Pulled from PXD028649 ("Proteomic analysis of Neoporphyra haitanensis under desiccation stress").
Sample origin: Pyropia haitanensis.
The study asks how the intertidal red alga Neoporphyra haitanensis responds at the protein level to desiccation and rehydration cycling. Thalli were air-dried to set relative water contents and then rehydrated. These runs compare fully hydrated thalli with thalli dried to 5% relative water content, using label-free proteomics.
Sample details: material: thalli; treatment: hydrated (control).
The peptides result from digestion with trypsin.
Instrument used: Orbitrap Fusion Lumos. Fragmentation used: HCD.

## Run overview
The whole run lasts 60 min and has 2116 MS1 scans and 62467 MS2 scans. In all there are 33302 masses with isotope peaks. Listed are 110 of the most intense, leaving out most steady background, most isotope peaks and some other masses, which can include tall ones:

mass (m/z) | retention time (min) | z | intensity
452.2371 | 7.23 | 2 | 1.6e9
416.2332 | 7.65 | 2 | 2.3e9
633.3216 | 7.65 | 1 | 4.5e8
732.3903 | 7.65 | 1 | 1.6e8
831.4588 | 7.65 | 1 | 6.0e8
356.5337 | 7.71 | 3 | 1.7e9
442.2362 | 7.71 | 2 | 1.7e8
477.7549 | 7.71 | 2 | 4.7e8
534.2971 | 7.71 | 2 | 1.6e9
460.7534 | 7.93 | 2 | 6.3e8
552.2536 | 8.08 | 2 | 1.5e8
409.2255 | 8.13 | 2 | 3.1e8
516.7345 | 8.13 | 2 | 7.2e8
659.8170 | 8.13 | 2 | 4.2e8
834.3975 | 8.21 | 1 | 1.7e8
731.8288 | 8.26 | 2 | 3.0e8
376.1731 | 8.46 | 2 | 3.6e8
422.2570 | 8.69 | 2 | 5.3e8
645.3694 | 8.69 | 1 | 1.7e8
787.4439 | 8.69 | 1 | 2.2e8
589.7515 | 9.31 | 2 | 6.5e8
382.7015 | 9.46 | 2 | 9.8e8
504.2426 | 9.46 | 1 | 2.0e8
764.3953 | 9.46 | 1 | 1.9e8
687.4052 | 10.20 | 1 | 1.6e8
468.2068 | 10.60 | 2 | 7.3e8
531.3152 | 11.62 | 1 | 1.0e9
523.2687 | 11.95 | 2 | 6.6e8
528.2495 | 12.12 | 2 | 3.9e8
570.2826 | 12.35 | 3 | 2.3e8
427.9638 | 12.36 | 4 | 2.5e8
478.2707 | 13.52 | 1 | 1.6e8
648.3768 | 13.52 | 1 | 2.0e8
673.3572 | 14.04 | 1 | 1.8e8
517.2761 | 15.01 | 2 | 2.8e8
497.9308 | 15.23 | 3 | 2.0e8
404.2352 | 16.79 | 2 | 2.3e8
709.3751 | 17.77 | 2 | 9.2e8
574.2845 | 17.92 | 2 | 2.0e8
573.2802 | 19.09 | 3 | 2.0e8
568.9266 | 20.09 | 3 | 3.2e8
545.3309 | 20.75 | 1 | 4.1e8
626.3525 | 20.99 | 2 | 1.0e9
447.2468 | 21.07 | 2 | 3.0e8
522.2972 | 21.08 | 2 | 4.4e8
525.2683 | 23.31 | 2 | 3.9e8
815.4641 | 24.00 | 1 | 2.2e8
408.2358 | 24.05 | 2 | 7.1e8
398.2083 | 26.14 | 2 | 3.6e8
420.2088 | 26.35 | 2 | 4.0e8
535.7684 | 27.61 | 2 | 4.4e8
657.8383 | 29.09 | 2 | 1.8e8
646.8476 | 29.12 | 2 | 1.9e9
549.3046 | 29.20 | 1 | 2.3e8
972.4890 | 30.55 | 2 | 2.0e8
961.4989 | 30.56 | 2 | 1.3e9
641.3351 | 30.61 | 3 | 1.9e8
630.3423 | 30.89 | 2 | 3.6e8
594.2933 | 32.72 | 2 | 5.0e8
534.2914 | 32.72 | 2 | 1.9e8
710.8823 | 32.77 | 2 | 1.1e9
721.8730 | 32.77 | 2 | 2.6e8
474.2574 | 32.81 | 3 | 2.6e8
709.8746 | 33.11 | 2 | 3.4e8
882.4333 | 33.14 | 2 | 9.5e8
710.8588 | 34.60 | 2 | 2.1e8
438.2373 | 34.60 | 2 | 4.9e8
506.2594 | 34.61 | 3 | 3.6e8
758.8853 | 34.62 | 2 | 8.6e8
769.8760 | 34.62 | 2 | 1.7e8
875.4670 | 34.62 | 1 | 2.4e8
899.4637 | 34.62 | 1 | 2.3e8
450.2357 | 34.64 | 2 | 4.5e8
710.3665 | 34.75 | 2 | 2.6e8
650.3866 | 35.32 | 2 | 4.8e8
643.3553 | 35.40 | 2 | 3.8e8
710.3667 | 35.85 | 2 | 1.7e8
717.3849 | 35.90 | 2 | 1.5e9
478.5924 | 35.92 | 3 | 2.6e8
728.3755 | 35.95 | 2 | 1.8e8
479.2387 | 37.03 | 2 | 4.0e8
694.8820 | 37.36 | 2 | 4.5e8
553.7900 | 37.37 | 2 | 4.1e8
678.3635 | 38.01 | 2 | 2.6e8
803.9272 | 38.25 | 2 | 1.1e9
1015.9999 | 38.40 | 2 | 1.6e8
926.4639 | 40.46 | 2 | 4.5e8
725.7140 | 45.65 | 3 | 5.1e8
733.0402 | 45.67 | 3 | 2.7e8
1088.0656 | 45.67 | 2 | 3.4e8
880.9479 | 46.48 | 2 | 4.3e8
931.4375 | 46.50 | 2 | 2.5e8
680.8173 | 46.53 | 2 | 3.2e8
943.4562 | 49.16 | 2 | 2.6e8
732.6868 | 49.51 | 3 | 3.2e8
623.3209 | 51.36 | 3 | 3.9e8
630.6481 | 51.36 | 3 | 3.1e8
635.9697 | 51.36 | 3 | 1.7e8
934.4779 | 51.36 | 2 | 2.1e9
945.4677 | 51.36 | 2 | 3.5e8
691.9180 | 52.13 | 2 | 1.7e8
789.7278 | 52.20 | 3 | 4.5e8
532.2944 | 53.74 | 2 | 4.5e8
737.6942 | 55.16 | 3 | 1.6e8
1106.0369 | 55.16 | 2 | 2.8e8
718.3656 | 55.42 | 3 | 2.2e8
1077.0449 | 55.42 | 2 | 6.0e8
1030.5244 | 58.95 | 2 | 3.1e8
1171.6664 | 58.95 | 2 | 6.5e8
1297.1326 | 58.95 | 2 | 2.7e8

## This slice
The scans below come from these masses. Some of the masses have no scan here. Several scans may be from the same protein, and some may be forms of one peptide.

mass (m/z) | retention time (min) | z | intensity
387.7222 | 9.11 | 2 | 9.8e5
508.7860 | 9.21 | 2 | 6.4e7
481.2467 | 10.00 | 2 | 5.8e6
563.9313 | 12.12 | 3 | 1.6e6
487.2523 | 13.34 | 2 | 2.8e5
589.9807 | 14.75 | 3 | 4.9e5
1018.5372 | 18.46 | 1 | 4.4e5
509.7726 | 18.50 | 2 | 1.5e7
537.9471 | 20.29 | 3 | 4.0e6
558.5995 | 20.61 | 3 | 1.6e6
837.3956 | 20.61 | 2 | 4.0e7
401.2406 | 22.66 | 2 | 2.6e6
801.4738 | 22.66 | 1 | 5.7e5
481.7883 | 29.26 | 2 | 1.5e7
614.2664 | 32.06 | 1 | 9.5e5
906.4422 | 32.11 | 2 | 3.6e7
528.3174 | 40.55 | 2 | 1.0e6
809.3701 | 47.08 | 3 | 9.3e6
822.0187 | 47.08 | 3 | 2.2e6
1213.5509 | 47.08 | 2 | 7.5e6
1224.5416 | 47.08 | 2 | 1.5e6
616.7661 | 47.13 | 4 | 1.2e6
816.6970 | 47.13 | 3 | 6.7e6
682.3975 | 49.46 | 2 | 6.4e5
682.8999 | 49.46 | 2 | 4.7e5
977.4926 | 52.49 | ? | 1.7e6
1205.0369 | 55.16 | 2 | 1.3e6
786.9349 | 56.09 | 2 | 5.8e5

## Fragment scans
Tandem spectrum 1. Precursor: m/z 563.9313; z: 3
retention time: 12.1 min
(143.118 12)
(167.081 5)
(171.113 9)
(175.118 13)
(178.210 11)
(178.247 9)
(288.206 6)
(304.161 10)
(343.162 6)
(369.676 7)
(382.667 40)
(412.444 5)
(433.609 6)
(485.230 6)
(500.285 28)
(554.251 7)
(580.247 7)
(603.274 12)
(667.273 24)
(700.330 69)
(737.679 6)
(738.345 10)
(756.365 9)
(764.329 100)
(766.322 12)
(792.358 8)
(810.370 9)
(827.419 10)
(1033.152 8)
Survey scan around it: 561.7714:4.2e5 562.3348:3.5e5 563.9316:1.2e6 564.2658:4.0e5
Fragment ions:
y1+ +R: 175.118
y2+ +E: 304.161
y4+ +M[+15.9949]E: 580.247
y5+ +S: 667.273
y6+ +P: 764.329
y6++: 382.667
y11++: 603.274
b2+ +AV: 171.113
b5+ +ANE: 485.230
b8+ +SPS: 756.365
y6-CH4SO+: 700.330
b6-H2O+: 554.251
b8-H2O+: 738.345
b9-NH3+: 810.370
a2+: 143.118
SPSA internal: 343.162
Candidate: AVANESPSAVPSM[+15.9949]EER, 0.99
Protein: Uncharacterized protein (I4F81_004533, A0ACC3BWP6, Pyropia yezoensis)

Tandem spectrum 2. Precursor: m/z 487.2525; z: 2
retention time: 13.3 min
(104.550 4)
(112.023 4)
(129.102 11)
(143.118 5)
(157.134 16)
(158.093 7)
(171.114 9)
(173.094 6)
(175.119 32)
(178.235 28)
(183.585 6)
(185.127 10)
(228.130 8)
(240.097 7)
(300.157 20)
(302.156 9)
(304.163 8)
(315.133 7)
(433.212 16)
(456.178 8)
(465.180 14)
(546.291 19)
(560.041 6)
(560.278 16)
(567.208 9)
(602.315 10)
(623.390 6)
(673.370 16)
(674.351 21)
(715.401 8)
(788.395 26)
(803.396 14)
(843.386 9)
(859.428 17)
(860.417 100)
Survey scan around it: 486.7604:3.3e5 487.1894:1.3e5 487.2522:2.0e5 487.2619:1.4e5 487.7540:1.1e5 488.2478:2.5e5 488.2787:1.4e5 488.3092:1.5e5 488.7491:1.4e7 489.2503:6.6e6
Fragment ions:
y1+ +R: 175.119
y2+ +E: 304.163
y3+ +E: 433.212
y4+ +L: 546.291
y5+ +Q: 674.351
y6+ +E: 803.396
y7+ +G: 860.417
b2+ +IG: 171.114
b3+ +E: 300.157
y1-NH3+: 158.093
y7-NH3+: 843.386
a2+: 143.118
GEQ internal: 315.133
Candidate: IGEQLEER, 0.99
Protein: Uncharacterized protein (I4F81_007602, A0ACC3C4H2, Pyropia yezoensis)

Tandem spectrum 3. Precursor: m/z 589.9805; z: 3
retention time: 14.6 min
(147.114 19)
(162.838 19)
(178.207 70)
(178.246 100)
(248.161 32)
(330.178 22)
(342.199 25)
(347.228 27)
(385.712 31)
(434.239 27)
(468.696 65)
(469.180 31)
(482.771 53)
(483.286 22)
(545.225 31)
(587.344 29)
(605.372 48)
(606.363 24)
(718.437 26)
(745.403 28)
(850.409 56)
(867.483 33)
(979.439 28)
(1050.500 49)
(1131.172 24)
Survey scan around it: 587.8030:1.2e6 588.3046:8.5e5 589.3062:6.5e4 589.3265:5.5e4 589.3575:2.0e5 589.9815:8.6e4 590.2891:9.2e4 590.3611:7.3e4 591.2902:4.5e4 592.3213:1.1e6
Fragment ions:
y1+ +K: 147.114
y2+ +T: 248.161
y8+: 850.409
y9+ +E: 979.439
y10+ +A: 1050.500
b6+: 718.437
b5-H2O+: 587.344
Candidate: RHIPTIAESDETVATK, 0.90
Protein: Uncharacterized protein (I4F81_007602, A0ACC3C4H2, Pyropia yezoensis)

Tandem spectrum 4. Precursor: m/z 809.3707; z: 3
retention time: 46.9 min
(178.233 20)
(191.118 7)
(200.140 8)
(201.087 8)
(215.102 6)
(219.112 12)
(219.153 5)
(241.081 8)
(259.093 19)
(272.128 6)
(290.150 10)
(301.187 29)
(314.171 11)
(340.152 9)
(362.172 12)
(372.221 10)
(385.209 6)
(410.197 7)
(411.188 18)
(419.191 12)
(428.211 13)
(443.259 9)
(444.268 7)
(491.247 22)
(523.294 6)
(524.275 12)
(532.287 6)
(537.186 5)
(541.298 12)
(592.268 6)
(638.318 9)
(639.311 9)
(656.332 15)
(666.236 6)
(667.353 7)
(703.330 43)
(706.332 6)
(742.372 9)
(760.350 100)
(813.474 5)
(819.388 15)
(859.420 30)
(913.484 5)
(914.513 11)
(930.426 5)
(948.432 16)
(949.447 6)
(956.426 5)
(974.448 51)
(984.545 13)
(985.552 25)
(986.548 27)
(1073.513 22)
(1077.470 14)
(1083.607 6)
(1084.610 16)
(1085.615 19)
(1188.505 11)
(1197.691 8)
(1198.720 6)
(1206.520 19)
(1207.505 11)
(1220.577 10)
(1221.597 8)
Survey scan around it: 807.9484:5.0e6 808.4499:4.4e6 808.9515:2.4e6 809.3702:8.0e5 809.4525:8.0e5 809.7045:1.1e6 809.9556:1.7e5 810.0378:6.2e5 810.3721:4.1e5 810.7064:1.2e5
Fragment ions:
y4+: 491.247
y6+ +PD: 703.330
y7+ +G: 760.350
y8+ +V: 859.420
y9+ +D: 974.448
y10+ +V: 1073.513
y11+ +F: 1220.577
b4+: 428.211
b5+ +I: 541.298
b6+ +D: 656.332
b7+ +Y: 819.388
b8+ +E: 948.432
b9+ +E: 1077.470
b10+ +E: 1206.520
y9-H2O+: 956.426
b3-NH3+: 340.152
b4-H2O+: 410.197
b4-NH3+: 411.188
b5-H2O+: 523.294
b5-NH3+: 524.275
b6-H2O+: 638.318
b8-H2O+: 930.426
b10-H2O+: 1188.505
a2+: 200.140
EA internal: 201.087
VD internal: 215.102
EE-H2O internal: 241.081
EE internal: 259.093
EAI internal: 314.171
FVD internal: 362.172
DYEE internal: 537.186
Candidate: QVEAIDYEEEFVDVGPDSQEK, 0.99
Protein: Uncharacterized protein (I4F81_010066, A0ACC3CC76, Pyropia yezoensis)

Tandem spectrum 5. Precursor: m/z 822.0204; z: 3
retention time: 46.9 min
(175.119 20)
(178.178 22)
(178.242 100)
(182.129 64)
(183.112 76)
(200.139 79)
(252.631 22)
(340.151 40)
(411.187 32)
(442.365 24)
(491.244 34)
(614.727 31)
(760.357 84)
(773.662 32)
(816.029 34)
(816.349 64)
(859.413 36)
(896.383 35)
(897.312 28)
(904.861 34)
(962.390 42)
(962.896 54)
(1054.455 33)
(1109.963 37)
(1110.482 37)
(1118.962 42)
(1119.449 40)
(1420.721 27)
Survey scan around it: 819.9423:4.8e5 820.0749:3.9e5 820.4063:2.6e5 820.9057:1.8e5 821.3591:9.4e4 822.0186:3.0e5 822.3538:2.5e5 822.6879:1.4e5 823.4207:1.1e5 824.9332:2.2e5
Fragment ions:
y4+: 491.244
y7+ +GPD: 760.357
y8+ +V: 859.413
y15++: 904.861
y16++ +D: 962.390
y18++ +AI: 1054.455
y19++ +E: 1118.962
y19-H2O++: 1109.963
b3-NH3+: 340.151
b4-NH3+: 411.187
a2+: 200.139
precursor-H2O+++: 816.029
precursor-NH3+++: 816.349
y16++ isotope: 962.896
Candidate: QVEAIDYEEEFVDVGPDSQEK plus a potassium ion in place of a proton (+37.956 Da), site not determined, 0.40
Protein: Uncharacterized protein (I4F81_010066, A0ACC3CC76, Pyropia yezoensis), if the peptide is right

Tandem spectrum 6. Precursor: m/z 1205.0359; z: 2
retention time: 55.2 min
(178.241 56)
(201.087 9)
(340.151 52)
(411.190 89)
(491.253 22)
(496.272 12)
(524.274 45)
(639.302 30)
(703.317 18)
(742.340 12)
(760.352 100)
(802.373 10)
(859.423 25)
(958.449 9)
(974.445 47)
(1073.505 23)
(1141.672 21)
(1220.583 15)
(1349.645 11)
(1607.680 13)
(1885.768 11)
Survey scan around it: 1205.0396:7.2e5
Against scan 4, this peptide measures about 17.03 Da lighter. Shared peaks include that scan's y4+, y6+, y7+, y8+, y9+, y10+ and y11+. Shifted by that mass: that scan's b5+ to 524.274, b6+ to 639.302, b7+ to 802.373.
Fragment ions:
y4+: 491.253
y6+ +PD: 703.317
y7+ +G: 760.352
y8+ +V: 859.423
y9+ +D: 974.445
y10+ +V: 1073.505
y11+ +F: 1220.583
y12+ +E: 1349.645
y16+: 1885.768
b3+ +[-17.0265]-QVE: 340.151
b4+ +A: 411.190
b5+ +I: 524.274
b6+ +D: 639.302
b7+ +Y: 802.373
y7-H2O+: 742.340
EA internal: 201.087
Candidate: [-17.0265]-QVEAIDYEEEFVDVGPDSQEK, 0.99
Protein: Uncharacterized protein (I4F81_010066, A0ACC3CC76, Pyropia yezoensis)

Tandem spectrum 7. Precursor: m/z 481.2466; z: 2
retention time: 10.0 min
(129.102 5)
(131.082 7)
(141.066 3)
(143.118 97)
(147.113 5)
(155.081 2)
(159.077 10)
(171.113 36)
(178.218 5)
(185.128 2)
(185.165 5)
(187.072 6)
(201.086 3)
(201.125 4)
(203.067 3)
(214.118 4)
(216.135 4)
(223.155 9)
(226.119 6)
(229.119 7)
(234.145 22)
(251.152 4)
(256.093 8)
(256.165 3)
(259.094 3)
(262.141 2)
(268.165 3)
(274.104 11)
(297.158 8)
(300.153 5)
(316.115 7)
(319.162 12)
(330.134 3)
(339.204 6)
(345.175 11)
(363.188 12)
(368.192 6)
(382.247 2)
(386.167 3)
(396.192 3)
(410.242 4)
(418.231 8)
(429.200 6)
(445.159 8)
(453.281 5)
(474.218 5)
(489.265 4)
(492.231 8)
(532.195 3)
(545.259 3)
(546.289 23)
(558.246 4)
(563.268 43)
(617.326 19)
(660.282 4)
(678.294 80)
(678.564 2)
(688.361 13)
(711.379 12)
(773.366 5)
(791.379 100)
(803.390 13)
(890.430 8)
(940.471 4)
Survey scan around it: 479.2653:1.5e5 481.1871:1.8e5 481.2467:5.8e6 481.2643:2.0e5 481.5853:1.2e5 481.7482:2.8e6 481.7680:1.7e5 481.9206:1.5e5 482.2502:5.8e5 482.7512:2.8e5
Fragment ions:
y1+ +K: 147.113
y2+ +S: 234.145
y3+ +E: 363.188
y4+ +E: 492.231
y5+ +A: 563.268
y6+ +D: 678.294
y7+ +I: 791.379
y7++: 396.192
b2+ +AV: 171.113
y1-H2O+: 129.102
y2-H2O+: 216.135
y3-H2O+: 345.175
y4-H2O+: 474.218
y5-H2O+: 545.259
y6-H2O+: 660.282
y7-H2O+: 773.366
a2+: 143.118
DA-CO internal: 159.077
DA internal: 187.072
AE internal: 201.086
ID-CO internal: 201.125
ID internal: 229.119
EE internal: 259.094
DAE internal: 316.115
IDAE internal: 429.200
DAEE internal: 445.159
Candidate: AVIDAEESK, 0.99
Protein: Uncharacterized protein (I4F81_010066, A0ACC3CC76, Pyropia yezoensis)

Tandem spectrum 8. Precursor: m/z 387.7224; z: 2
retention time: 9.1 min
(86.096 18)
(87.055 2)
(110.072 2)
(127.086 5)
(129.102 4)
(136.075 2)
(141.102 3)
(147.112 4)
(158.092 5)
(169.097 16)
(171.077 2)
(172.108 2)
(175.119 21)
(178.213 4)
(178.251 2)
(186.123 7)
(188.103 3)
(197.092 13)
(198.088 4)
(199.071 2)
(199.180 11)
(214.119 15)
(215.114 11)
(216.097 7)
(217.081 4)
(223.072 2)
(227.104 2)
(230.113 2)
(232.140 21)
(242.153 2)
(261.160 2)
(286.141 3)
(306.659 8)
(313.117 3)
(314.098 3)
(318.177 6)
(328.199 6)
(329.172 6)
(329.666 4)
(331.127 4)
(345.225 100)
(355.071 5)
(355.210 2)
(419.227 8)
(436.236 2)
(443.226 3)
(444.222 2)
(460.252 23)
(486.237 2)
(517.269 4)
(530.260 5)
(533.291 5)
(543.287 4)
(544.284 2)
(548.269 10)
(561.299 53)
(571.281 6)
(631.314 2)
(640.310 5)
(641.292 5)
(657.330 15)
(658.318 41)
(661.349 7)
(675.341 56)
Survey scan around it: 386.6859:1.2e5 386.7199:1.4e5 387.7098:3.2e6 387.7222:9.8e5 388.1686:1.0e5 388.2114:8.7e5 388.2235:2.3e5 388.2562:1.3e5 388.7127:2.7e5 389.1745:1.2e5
Fragment ions:
y1+ +K: 147.112
y3+ +GG: 261.160
y4+ +G: 318.177
y5+ +T: 419.227
y6+ +E: 548.269
y7+ +L: 661.349
y1-H2O+: 129.102
y2-H2O+: 186.123
y6-H2O+: 530.260
a2+: 199.180
immonium L/I: 86.096
Candidate: LLETGGGK, 0.90
Protein: Uncharacterized protein (I4F81_002309, A0ACC3BPN9, Pyropia yezoensis)

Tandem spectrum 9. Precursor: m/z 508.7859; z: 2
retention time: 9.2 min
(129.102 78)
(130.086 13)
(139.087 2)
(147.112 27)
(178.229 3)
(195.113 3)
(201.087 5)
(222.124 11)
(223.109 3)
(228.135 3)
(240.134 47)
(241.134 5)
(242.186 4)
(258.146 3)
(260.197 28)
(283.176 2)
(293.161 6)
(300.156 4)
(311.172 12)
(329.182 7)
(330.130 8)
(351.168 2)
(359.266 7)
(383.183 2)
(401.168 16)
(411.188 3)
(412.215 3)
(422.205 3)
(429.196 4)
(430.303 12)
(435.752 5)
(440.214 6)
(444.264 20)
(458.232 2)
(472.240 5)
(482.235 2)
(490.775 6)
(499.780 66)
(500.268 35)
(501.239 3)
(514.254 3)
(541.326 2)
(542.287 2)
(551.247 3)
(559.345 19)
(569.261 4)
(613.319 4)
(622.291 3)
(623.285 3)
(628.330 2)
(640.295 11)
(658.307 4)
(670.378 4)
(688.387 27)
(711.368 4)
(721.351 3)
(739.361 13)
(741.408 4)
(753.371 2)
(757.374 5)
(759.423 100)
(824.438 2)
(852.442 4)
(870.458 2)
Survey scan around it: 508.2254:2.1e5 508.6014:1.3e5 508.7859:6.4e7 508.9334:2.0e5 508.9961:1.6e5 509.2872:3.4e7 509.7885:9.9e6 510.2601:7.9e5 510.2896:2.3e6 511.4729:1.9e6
Fragment ions:
y1+ +K: 147.112
y2+ +L: 260.197
y3+ +V: 359.266
y4+ +A: 430.303
y5+ +E: 559.345
y6+ +E: 688.387
y7+ +A: 759.423
y8++ +K: 444.264
b2+ +EK: 258.146
b3+ +A: 329.182
b6+ +EEA: 658.307
b7+ +V: 757.374
b8+ +L: 870.458
y1-H2O+: 129.102
y1-NH3+: 130.086
y2-H2O+: 242.186
y6-H2O+: 670.378
y7-H2O+: 741.408
y8-NH3++: 435.752
b2-H2O+: 240.134
b3-H2O+: 311.172
b4-H2O+: 440.214
b5-H2O+: 569.261
b6-H2O+: 640.295
b7-H2O+: 739.361
b8-H2O+: 852.442
precursor-H2O++: 499.780
precursor-NH3++: 500.268
AE internal: 201.087
EAV internal: 300.156
AEE internal: 330.130
AEEA internal: 401.168
EEAV internal: 429.196
Candidate: EKAEEAVLK, 0.99
Protein: Uncharacterized protein (I4F81_010066, A0ACC3CC76, Pyropia yezoensis)

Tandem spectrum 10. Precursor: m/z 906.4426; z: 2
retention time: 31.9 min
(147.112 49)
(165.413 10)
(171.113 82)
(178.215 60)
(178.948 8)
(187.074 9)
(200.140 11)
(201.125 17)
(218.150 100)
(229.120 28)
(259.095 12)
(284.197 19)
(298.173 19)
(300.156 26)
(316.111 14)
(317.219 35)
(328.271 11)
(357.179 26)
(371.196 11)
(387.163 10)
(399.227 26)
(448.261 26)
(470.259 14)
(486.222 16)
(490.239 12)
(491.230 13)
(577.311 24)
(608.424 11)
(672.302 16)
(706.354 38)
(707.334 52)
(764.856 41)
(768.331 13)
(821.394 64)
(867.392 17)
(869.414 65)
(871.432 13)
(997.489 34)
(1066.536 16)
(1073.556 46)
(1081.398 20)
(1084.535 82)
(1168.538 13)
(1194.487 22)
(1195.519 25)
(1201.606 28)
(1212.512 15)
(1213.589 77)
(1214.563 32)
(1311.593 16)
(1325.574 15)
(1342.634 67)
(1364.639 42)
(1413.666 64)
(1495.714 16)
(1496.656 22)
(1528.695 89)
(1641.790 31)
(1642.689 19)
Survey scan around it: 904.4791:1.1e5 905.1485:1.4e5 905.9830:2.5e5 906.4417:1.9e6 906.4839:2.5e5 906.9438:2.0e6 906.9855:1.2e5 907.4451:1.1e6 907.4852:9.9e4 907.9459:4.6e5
Fragment ions: -
Candidate: no confident match

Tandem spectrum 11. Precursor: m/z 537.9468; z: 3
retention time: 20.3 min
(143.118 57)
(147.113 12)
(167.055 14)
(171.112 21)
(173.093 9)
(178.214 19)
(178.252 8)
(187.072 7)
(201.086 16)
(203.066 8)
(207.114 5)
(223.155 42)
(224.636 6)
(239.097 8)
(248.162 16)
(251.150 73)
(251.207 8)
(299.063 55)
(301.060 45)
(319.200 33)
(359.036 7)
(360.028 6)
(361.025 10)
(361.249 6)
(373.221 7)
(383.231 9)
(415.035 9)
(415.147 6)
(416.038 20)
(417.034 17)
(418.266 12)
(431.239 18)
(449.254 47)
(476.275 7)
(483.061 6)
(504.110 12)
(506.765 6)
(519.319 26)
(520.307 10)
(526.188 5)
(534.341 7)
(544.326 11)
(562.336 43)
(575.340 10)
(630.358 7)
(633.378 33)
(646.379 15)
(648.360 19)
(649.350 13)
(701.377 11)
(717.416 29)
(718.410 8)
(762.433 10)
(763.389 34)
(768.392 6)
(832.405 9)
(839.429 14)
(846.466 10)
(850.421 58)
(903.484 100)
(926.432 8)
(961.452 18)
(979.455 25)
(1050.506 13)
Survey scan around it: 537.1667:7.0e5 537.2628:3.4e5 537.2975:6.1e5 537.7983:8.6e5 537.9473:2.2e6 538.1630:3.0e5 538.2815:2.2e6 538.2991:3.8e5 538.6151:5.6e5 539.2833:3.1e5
Against scan 3, the neutral mass is about 156.10 Da lighter. Recurring here: scan 3's y1+, y2+, y8+, y9+ and y10+. Shifted by that mass: scan 3's b6+ to 562.336 (b5+ here).
Fragment ions:
y1+ +K: 147.113
y2+ +T: 248.162
y3+ +A: 319.200
y4+ +V: 418.266
y5+ +T: 519.319
y6+ +E: 648.360
y7+ +D: 763.389
y8+ +S: 850.421
y9+ +E: 979.455
y10+ +A: 1050.506
b2+ +HI: 251.150
b4+ +PT: 449.254
b5+ +I: 562.336
b6+ +A: 633.378
b7+ +E: 762.433
y6-H2O+: 630.358
y8-H2O+: 832.405
y9-H2O+: 961.452
b4-H2O+: 431.239
b5-H2O+: 544.326
a2+: 223.155
a5+: 534.341
AT internal: 173.093
SD internal: 203.066
PTIA internal: 383.231
Candidate: HIPTIAESDETVATK, 0.99
Protein: Uncharacterized protein (I4F81_007602, A0ACC3C4H2, Pyropia yezoensis)
Looks chimeric with: AVGEAAVDTLK, charge 2, m/z 537.30; its peaks: b2+ 171.112, y3+ 361.249, y4+ 476.275, y5+ 575.340, y6+ 646.379, y7+ 717.416, y8+ 846.466, y9+ 903.484

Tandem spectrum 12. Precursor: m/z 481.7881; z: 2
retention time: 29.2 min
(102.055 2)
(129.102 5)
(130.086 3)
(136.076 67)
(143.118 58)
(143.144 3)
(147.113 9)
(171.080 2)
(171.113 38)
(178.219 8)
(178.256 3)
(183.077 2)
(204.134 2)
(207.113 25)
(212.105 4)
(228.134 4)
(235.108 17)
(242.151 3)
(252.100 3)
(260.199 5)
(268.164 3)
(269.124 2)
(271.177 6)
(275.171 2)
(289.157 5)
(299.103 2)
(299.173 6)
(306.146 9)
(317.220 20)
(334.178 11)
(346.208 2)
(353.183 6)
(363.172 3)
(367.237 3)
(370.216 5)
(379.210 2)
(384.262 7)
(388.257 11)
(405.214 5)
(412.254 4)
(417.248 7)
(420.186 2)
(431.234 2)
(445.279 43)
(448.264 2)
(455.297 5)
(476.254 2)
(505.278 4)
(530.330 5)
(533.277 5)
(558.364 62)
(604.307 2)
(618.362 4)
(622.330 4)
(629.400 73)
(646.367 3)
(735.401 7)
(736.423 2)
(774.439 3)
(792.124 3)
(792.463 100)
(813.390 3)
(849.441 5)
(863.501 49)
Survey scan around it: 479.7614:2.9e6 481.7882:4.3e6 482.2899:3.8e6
Fragment ions:
y1+ +K: 147.113
y2+ +L: 260.199
y3+ +G: 317.220
y4+ +A: 388.257
y5+ +G: 445.279
y6+ +L: 558.364
y7+ +A: 629.400
y8+ +Y: 792.463
y9+ +A: 863.501
b2+ +VA: 171.113
b3+ +Y: 334.178
b4+ +A: 405.214
b7+ +LGA: 646.367
y1-H2O+: 129.102
y1-NH3+: 130.086
a2+: 143.118
a7+: 618.362
AY-CO internal: 207.113
AY internal: 235.108
ALG internal: 242.151
LGAG internal: 299.173
AYA internal: 306.146
immonium Y: 136.076
Candidate: VAYALGAGLK, 0.99
Protein: Uncharacterized protein (I4F81_007602, A0ACC3C4H2, Pyropia yezoensis)

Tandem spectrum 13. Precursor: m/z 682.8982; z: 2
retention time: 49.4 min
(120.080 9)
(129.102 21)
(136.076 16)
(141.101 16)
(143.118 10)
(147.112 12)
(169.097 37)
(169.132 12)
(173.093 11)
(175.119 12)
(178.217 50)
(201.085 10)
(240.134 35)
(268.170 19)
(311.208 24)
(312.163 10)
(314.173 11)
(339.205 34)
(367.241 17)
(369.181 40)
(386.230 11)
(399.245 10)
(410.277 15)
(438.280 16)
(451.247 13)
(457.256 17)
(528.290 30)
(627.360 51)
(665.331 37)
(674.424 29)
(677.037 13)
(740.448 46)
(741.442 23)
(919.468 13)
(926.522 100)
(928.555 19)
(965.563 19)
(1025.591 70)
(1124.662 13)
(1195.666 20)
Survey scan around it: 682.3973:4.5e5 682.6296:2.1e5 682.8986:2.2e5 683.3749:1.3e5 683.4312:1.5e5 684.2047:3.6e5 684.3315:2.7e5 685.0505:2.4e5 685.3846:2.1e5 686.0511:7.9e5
Fragment ions:
y1+ +R: 175.119
y4+ +APN: 457.256
y5+ +A: 528.290
y6+ +V: 627.360
y7+ +L: 740.448
y8+ +W: 926.522
y9+ +V: 1025.591
y10+ +V: 1124.662
b2+ +AP: 169.097
b3+ +A: 240.134
b4+ +V: 339.205
a2+: 141.101
a4+: 311.208
Candidate: APAVVWLVAAPNR via the M+1 peak, 0.99
Protein: Uncharacterized protein (I4F81_004474, A0ACC3BW26, Pyropia yezoensis)

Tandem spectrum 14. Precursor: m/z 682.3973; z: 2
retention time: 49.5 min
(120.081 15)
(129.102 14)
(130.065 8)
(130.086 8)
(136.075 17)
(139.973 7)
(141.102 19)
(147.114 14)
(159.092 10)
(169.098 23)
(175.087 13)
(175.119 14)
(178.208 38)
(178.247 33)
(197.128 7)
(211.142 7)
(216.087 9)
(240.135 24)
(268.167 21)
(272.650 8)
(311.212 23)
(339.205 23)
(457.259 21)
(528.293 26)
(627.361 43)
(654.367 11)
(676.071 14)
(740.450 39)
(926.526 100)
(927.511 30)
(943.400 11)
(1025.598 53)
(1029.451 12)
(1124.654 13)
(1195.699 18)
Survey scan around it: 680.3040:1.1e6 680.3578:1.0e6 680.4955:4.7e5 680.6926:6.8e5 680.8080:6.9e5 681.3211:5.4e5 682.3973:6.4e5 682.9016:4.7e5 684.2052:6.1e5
Fragment ions:
y1+ +R: 175.119
y4+ +APN: 457.259
y5+ +A: 528.293
y6+ +V: 627.361
y7+ +L: 740.450
y8+ +W: 926.526
y9+ +V: 1025.598
y10+ +V: 1124.654
y11+ +A: 1195.699
b2+ +AP: 169.098
b3+ +A: 240.135
b4+ +V: 339.205
a2+: 141.102
a4+: 311.212
PAV internal: 268.167
immonium W: 159.092
Candidate: APAVVWLVAAPNR, 0.99
Protein: Uncharacterized protein (I4F81_004474, A0ACC3BW26, Pyropia yezoensis)

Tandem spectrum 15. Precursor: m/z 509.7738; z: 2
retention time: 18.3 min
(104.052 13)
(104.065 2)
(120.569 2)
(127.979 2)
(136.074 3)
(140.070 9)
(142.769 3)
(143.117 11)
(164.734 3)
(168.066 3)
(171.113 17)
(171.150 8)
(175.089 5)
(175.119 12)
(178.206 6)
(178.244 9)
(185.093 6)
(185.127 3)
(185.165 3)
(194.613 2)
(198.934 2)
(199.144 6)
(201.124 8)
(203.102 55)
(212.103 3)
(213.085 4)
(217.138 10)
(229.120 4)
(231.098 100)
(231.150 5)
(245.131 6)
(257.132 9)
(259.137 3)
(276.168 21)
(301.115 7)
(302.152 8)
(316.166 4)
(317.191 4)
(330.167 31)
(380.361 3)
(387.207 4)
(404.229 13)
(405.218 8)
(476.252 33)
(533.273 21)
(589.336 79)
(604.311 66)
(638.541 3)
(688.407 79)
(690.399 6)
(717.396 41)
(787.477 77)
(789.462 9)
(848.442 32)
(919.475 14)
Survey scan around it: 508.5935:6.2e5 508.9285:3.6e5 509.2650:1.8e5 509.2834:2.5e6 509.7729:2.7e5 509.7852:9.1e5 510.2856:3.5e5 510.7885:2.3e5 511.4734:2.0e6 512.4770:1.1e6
Fragment ions:
y1+ +R: 175.119
y3+ +AA: 317.191
y4+ +S: 404.229
y5+ +E: 533.273
y6+ +A: 604.311
y7+ +L: 717.396
y8+ +M: 848.442
y9+ +A: 919.475
b2+ +VA: 171.113
b3+ +M: 302.152
y4-NH3+: 387.207
a2+: 143.117
immonium M: 104.052
Candidate: VAMLAESAAR, 0.99
Protein: Uncharacterized protein (I4F81_004533, A0ACC3BWP6, Pyropia yezoensis)
Looks chimeric with: TEVVLAETR, charge 2, m/z 509.28; its peaks: b2+ 231.098, y2+ 276.168, b3+ 330.167, y4+ 476.252, y5+ 589.336, y6+ 688.407, y7+ 787.477

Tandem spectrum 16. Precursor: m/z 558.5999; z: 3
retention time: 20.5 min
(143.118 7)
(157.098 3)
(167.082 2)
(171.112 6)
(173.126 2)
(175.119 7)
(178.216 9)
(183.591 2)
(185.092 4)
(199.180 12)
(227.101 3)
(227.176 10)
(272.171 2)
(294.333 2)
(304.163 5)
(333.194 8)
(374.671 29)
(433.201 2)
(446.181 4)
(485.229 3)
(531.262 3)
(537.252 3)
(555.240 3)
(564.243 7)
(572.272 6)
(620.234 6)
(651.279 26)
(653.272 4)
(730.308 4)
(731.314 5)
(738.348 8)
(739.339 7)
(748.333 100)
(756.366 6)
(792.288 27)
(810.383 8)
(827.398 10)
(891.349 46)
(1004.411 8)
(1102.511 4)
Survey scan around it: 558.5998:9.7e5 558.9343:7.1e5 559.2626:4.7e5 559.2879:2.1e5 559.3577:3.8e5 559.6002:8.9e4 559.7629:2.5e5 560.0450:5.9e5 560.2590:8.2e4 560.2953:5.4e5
Against scan 1, the neutral mass is about 15.99 Da lighter. Shared peaks include scan 1's b2+, b5+, b8+, y1+ and y2+. Shifted by that mass, divided by the ion's charge: that scan's y4+ to 564.243, y5+ to 651.279, y6+ to 748.333, y6++ to 374.671.
Fragment ions:
y1+ +R: 175.119
y2+ +E: 304.163
y3+ +E: 433.201
y4+ +M: 564.243
y5+ +S: 651.279
y6+ +P: 748.333
y6++: 374.671
y10+: 1102.511
b2+ +AV: 171.112
b5+ +ANE: 485.229
b6+ +S: 572.272
b8+ +PS: 756.366
b9+ +A: 827.398
y6-H2O+: 730.308
y6-NH3+: 731.314
b6-NH3+: 555.240
b8-H2O+: 738.348
b8-NH3+: 739.339
a2+: 143.118
SP-CO internal: 157.098
SP-H2O internal: 167.082
SP internal: 185.092
Candidate: AVANESPSAVPSMEER, 0.99
Protein: Uncharacterized protein (I4F81_004533, A0ACC3BWP6, Pyropia yezoensis)

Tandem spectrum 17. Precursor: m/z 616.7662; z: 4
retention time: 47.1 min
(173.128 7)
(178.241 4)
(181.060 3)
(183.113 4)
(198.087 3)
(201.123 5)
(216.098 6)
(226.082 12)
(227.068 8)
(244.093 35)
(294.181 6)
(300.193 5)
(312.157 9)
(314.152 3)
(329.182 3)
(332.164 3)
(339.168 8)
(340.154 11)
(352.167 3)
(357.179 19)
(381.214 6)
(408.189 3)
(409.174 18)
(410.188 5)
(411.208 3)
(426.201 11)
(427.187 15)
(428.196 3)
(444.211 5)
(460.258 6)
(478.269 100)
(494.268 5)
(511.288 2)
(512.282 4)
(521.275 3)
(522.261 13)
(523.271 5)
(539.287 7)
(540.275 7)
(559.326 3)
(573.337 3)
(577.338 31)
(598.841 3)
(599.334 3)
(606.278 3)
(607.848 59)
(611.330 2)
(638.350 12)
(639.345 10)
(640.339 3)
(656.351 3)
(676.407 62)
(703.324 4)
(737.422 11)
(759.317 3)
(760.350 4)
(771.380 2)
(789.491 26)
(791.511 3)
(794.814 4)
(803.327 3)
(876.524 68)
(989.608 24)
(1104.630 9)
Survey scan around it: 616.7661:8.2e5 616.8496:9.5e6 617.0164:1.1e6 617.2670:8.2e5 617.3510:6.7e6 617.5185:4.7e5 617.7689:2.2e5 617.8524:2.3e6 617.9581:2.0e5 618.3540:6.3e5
Fragment ions:
y5+: 606.278
y6+ +P: 703.324
y6++: 352.167
y7+ +G: 760.350
b3+ +QVE: 357.179
b3-H2O+: 339.168
b3-NH3+: 340.154
a3+: 329.182
Candidate: QVEAIDYEEEFVDVGPDSQEK plus a calcium ion in place of two protons (+37.947 Da), site not determined, 0.35
Protein: Uncharacterized protein (I4F81_010066, A0ACC3CC76, Pyropia yezoensis), if the peptide is right

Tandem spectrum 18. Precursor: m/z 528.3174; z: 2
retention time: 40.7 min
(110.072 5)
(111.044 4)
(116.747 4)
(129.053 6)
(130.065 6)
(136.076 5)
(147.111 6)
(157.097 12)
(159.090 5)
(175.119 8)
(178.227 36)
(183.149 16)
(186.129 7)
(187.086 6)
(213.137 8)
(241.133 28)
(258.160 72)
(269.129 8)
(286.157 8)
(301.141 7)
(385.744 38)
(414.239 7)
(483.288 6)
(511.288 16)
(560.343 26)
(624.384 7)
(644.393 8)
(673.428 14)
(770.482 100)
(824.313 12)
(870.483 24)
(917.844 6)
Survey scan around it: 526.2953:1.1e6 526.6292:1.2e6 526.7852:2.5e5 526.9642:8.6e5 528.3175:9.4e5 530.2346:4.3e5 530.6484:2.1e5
Fragment ions:
y1+ +K: 147.111
y5+: 560.343
y6+ +I: 673.428
y7+ +P: 770.482
y7++: 385.744
b2+ +WV: 286.157
a2+: 258.160
ITQA internal: 414.239
PITQA internal: 511.288
immonium W: 159.090
Candidate: WVPITQALK, 0.98
Protein: Uncharacterized protein (I4F81_010823, A0ACC3CDT1, Pyropia yezoensis)

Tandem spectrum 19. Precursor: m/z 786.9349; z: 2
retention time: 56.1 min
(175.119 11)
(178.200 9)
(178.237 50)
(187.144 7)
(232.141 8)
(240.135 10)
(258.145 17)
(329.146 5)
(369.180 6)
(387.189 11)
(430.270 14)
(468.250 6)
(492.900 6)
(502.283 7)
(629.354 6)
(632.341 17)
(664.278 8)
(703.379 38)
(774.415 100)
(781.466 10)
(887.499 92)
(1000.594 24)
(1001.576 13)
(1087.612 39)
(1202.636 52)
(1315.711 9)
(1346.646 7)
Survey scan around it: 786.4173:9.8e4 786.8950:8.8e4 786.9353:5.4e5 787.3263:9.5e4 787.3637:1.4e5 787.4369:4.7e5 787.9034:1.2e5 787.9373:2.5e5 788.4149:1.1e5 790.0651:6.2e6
Fragment ions:
y1+ +R: 175.119
y4+ +ALA: 430.270
y6+ +SD: 632.341
y7+ +A: 703.379
y8+ +A: 774.415
y9+ +I: 887.499
y10+ +L: 1000.594
y11+ +S: 1087.612
y12+ +D: 1202.636
y13+ +L: 1315.711
b3+ +VGT: 258.145
b3-H2O+: 240.135
b5-H2O+: 468.250
GTLD internal: 387.189
Candidate: VGTLDSLIAASDALAR, 0.99
Protein: Uncharacterized protein (I4F81_004474, A0ACC3BW26, Pyropia yezoensis)

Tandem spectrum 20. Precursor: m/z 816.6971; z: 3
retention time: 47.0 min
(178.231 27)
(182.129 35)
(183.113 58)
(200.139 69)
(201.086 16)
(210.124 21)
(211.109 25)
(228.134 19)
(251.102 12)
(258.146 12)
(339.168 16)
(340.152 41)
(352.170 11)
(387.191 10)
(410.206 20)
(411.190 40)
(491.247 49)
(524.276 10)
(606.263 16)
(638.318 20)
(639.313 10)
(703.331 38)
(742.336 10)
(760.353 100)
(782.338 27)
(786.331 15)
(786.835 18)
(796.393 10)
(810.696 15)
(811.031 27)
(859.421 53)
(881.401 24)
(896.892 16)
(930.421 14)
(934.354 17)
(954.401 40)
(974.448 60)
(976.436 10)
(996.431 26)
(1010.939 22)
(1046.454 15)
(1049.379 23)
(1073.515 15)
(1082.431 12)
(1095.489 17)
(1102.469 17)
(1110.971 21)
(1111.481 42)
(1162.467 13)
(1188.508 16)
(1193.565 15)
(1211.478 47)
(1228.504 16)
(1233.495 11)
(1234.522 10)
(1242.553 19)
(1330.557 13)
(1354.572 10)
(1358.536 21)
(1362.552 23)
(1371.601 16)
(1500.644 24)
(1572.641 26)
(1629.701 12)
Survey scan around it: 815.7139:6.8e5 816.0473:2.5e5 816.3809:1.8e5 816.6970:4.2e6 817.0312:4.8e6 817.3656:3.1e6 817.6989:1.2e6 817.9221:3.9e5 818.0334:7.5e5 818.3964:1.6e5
Compared with scan 4, the neutral mass is about 21.98 Da heavier. The peaks in common include that scan's y4+, y6+, y7+, y8+, y9+ and y10+. Shifted by that mass: scan 4's b10+ to 1228.504.
Fragment ions:
y4+: 491.247
y5+ +D: 606.263
y6+ +P: 703.331
y6++: 352.170
y7+ +G: 760.353
y8+ +V: 859.421
y9+ +D: 974.448
y10+ +V: 1073.515
y12+ +E[+21.9819]F: 1371.601
y13+ +E: 1500.644
y14+ +E: 1629.701
y15++ +Y: 896.892
y16++ +D: 954.401
y17++ +I: 1010.939
y18++ +A: 1046.454
y19++ +E: 1110.971
b2+ +QV: 228.134
b10+: 1228.504
y2-H2O+: 258.146
y3-NH3+: 387.191
y7-H2O+: 742.336
y12-NH3+: 1354.572
y19-NH3++: 1102.469
b2-H2O+: 210.124
b2-NH3+: 211.109
b3-H2O+: 339.168
b3-NH3+: 340.152
b4-H2O+: 410.206
b4-NH3+: 411.190
b5-NH3+: 524.276
b6-H2O+: 638.318
b8-H2O+: 930.421
b10-NH3+: 1211.478
b11-NH3+: 1358.536
b13-NH3+: 1572.641
a2+: 200.139
precursor-H2O+++: 810.696
precursor-NH3+++: 811.031
EA internal: 201.086
y19++ isotope: 1111.481
Candidate: QVEAIDYEEEFVDVGPDSQEK with a sodium ion in place of a proton (+21.982 Da); the site is not settled, 0.90
Protein: Uncharacterized protein (I4F81_010066, A0ACC3CC76, Pyropia yezoensis)

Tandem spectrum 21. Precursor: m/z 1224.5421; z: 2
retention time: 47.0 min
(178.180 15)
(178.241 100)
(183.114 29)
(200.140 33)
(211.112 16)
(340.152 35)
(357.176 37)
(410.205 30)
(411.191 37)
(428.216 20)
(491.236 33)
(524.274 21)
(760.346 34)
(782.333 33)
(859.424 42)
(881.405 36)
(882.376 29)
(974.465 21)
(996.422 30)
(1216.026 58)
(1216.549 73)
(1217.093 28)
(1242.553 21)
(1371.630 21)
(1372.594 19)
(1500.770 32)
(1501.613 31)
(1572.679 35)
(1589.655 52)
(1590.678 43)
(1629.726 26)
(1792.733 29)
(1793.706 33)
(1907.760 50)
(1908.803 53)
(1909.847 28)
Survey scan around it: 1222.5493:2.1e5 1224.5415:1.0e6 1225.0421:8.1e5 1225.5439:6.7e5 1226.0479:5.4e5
The same neutral mass as scan 20, in a different charge state and at about the same time. A modification may sit on another residue here, which would move the fragments between the two sites. Recurring here: that scan's y4+, y7+, y8+ and y12+.
Fragment ions:
y4+: 491.236
y7+ +GPD: 760.346
y8+ +V: 859.424
y9+ +D[+21.9819]: 996.422
y11+ +FV: 1242.553
y12+ +E: 1371.630
y15+ +YEE: 1792.733
y16+ +D: 1907.760
b3+ +QVE: 357.176
b4+ +A: 428.216
b13+: 1589.655
b3-NH3+: 340.152
b4-H2O+: 410.205
b4-NH3+: 411.191
b5-NH3+: 524.274
a2+: 200.140
precursor-NH3++: 1216.026
Candidate: QVEAIDYEEEFVDVGPDSQEK with a sodium ion in place of a proton (+21.982 Da) (unlocalised), 0.90
Protein: Uncharacterized protein (I4F81_010066, A0ACC3CC76, Pyropia yezoensis)

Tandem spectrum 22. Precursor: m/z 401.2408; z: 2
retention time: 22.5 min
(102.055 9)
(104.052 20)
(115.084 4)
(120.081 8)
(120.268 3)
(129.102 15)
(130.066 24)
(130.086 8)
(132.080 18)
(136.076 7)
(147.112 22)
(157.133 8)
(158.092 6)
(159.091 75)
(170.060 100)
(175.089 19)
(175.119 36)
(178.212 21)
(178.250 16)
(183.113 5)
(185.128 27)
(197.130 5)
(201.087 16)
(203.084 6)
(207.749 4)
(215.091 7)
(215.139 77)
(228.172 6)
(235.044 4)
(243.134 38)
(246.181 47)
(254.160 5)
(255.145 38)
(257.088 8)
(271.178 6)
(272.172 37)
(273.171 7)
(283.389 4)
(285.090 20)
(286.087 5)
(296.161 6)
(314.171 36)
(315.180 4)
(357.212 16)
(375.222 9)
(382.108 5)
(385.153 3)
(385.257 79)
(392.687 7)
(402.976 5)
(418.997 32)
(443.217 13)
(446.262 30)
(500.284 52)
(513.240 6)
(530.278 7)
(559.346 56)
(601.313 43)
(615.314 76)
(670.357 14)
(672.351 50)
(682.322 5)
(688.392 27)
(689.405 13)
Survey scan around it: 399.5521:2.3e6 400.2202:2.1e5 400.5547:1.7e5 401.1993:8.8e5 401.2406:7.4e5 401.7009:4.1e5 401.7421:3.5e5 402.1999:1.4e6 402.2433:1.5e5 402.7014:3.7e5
Fragment ions:
y1+ +K: 147.112
y2+ +V: 246.181
y3+ +E: 375.222
y4+ +A: 446.262
y5+ +L: 559.346
y6+ +E: 688.392
b2+ +LE: 243.134
y1-H2O+: 129.102
y1-NH3+: 130.086
y2-H2O+: 228.172
y3-H2O+: 357.212
a2+: 215.139
ELA-H2O internal: 296.161
ELA internal: 314.171
ELAE internal: 443.217
immonium E: 102.055
Candidate: LELAEVK, 0.95
Protein: Uncharacterized protein (I4F81_010823, A0ACC3CDT1, Pyropia yezoensis)

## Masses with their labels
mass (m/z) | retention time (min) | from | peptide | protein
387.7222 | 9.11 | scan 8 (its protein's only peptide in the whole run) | LLETGGGK | Uncharacterized protein (A0ACC3BPN9) (rests on one peptide)
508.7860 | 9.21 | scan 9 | EKAEEAVLK | Uncharacterized protein (A0ACC3CC76)
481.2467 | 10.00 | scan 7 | AVIDAEESK | Uncharacterized protein (A0ACC3CC76)
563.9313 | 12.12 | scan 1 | AVANESPSAVPSM[+15.9949]EER | Uncharacterized protein (A0ACC3BWP6)
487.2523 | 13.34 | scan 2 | IGEQLEER | Uncharacterized protein (A0ACC3C4H2)
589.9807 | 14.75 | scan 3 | RHIPTIAESDETVATK | Uncharacterized protein (A0ACC3C4H2)
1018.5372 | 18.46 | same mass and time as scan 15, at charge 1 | VAMLAESAAR | Uncharacterized protein (A0ACC3BWP6)
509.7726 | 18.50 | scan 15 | VAMLAESAAR | Uncharacterized protein (A0ACC3BWP6)
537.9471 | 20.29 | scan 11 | HIPTIAESDETVATK | Uncharacterized protein (A0ACC3C4H2)
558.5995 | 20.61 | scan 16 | AVANESPSAVPSMEER | Uncharacterized protein (A0ACC3BWP6)
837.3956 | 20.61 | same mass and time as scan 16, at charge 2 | AVANESPSAVPSMEER | Uncharacterized protein (A0ACC3BWP6)
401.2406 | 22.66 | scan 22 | LELAEVK | Uncharacterized protein (A0ACC3CDT1)
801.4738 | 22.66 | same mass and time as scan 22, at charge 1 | LELAEVK | Uncharacterized protein (A0ACC3CDT1)
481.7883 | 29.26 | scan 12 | VAYALGAGLK | Uncharacterized protein (A0ACC3C4H2)
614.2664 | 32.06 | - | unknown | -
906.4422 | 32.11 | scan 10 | unknown | -
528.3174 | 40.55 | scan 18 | WVPITQALK | Uncharacterized protein (A0ACC3CDT1)
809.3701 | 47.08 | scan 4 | QVEAIDYEEEFVDVGPDSQEK | Uncharacterized protein (A0ACC3CC76)
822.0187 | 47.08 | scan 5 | QVEAIDYEEEFVDVGPDSQEK plus a potassium ion in place of a proton (+37.956 Da), site not determined (only a guess) | Uncharacterized protein (A0ACC3CC76), if the peptide is right
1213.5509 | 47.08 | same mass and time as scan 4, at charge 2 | QVEAIDYEEEFVDVGPDSQEK | Uncharacterized protein (A0ACC3CC76)
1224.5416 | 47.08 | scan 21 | QVEAIDYEEEFVDVGPDSQEK and a sodium ion in place of a proton (+21.982 Da), position not fixed by the fragments | Uncharacterized protein (A0ACC3CC76)
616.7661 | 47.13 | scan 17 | QVEAIDYEEEFVDVGPDSQEK, carrying a calcium ion in place of two protons (+37.947 Da) at an undetermined site (only a guess) | Uncharacterized protein (A0ACC3CC76), if the peptide is right
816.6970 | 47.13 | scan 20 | QVEAIDYEEEFVDVGPDSQEK with a sodium ion in place of a proton (+21.982 Da); the site is not settled | Uncharacterized protein (A0ACC3CC76)
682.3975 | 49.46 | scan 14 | APAVVWLVAAPNR | Uncharacterized protein (A0ACC3BW26)
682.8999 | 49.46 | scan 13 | APAVVWLVAAPNR via the M+1 peak | Uncharacterized protein (A0ACC3BW26)
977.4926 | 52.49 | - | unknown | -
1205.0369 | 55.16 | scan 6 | [-17.0265]-QVEAIDYEEEFVDVGPDSQEK | Uncharacterized protein (A0ACC3CC76)
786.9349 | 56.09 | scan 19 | VGTLDSLIAASDALAR | Uncharacterized protein (A0ACC3BW26)

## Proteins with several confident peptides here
- Scans 1, 15 and 16: 2 peptides of Uncharacterized protein (I4F81_004533, A0ACC3BWP6, Pyropia yezoensis). These scans cover residues 96-111 and 389-398 of its 451 residues.
- Scans 2, 3, 11 and 12: 4 peptides of Uncharacterized protein (I4F81_007602, A0ACC3C4H2, Pyropia yezoensis). These scans cover residues 215-240 and 245-252 of its 374 residues.
- Scans 4, 6, 7, 9, 20 and 21: 3 peptides of Uncharacterized protein (I4F81_010066, A0ACC3CC76, Pyropia yezoensis). These scans cover residues 78-98, 118-126 and 134-142 of its 179 residues. Scans 5 and 17 may belong here too.
- Scans 13, 14 and 19: 2 peptides of Uncharacterized protein (I4F81_004474, A0ACC3BW26, Pyropia yezoensis). These scans cover residues 2-14 and 57-72 of its 407 residues.
- Scans 18 and 22: 2 peptides of Uncharacterized protein (I4F81_010823, A0ACC3CDT1, Pyropia yezoensis). These scans cover residues 171-177 and 207-215 of its 215 residues.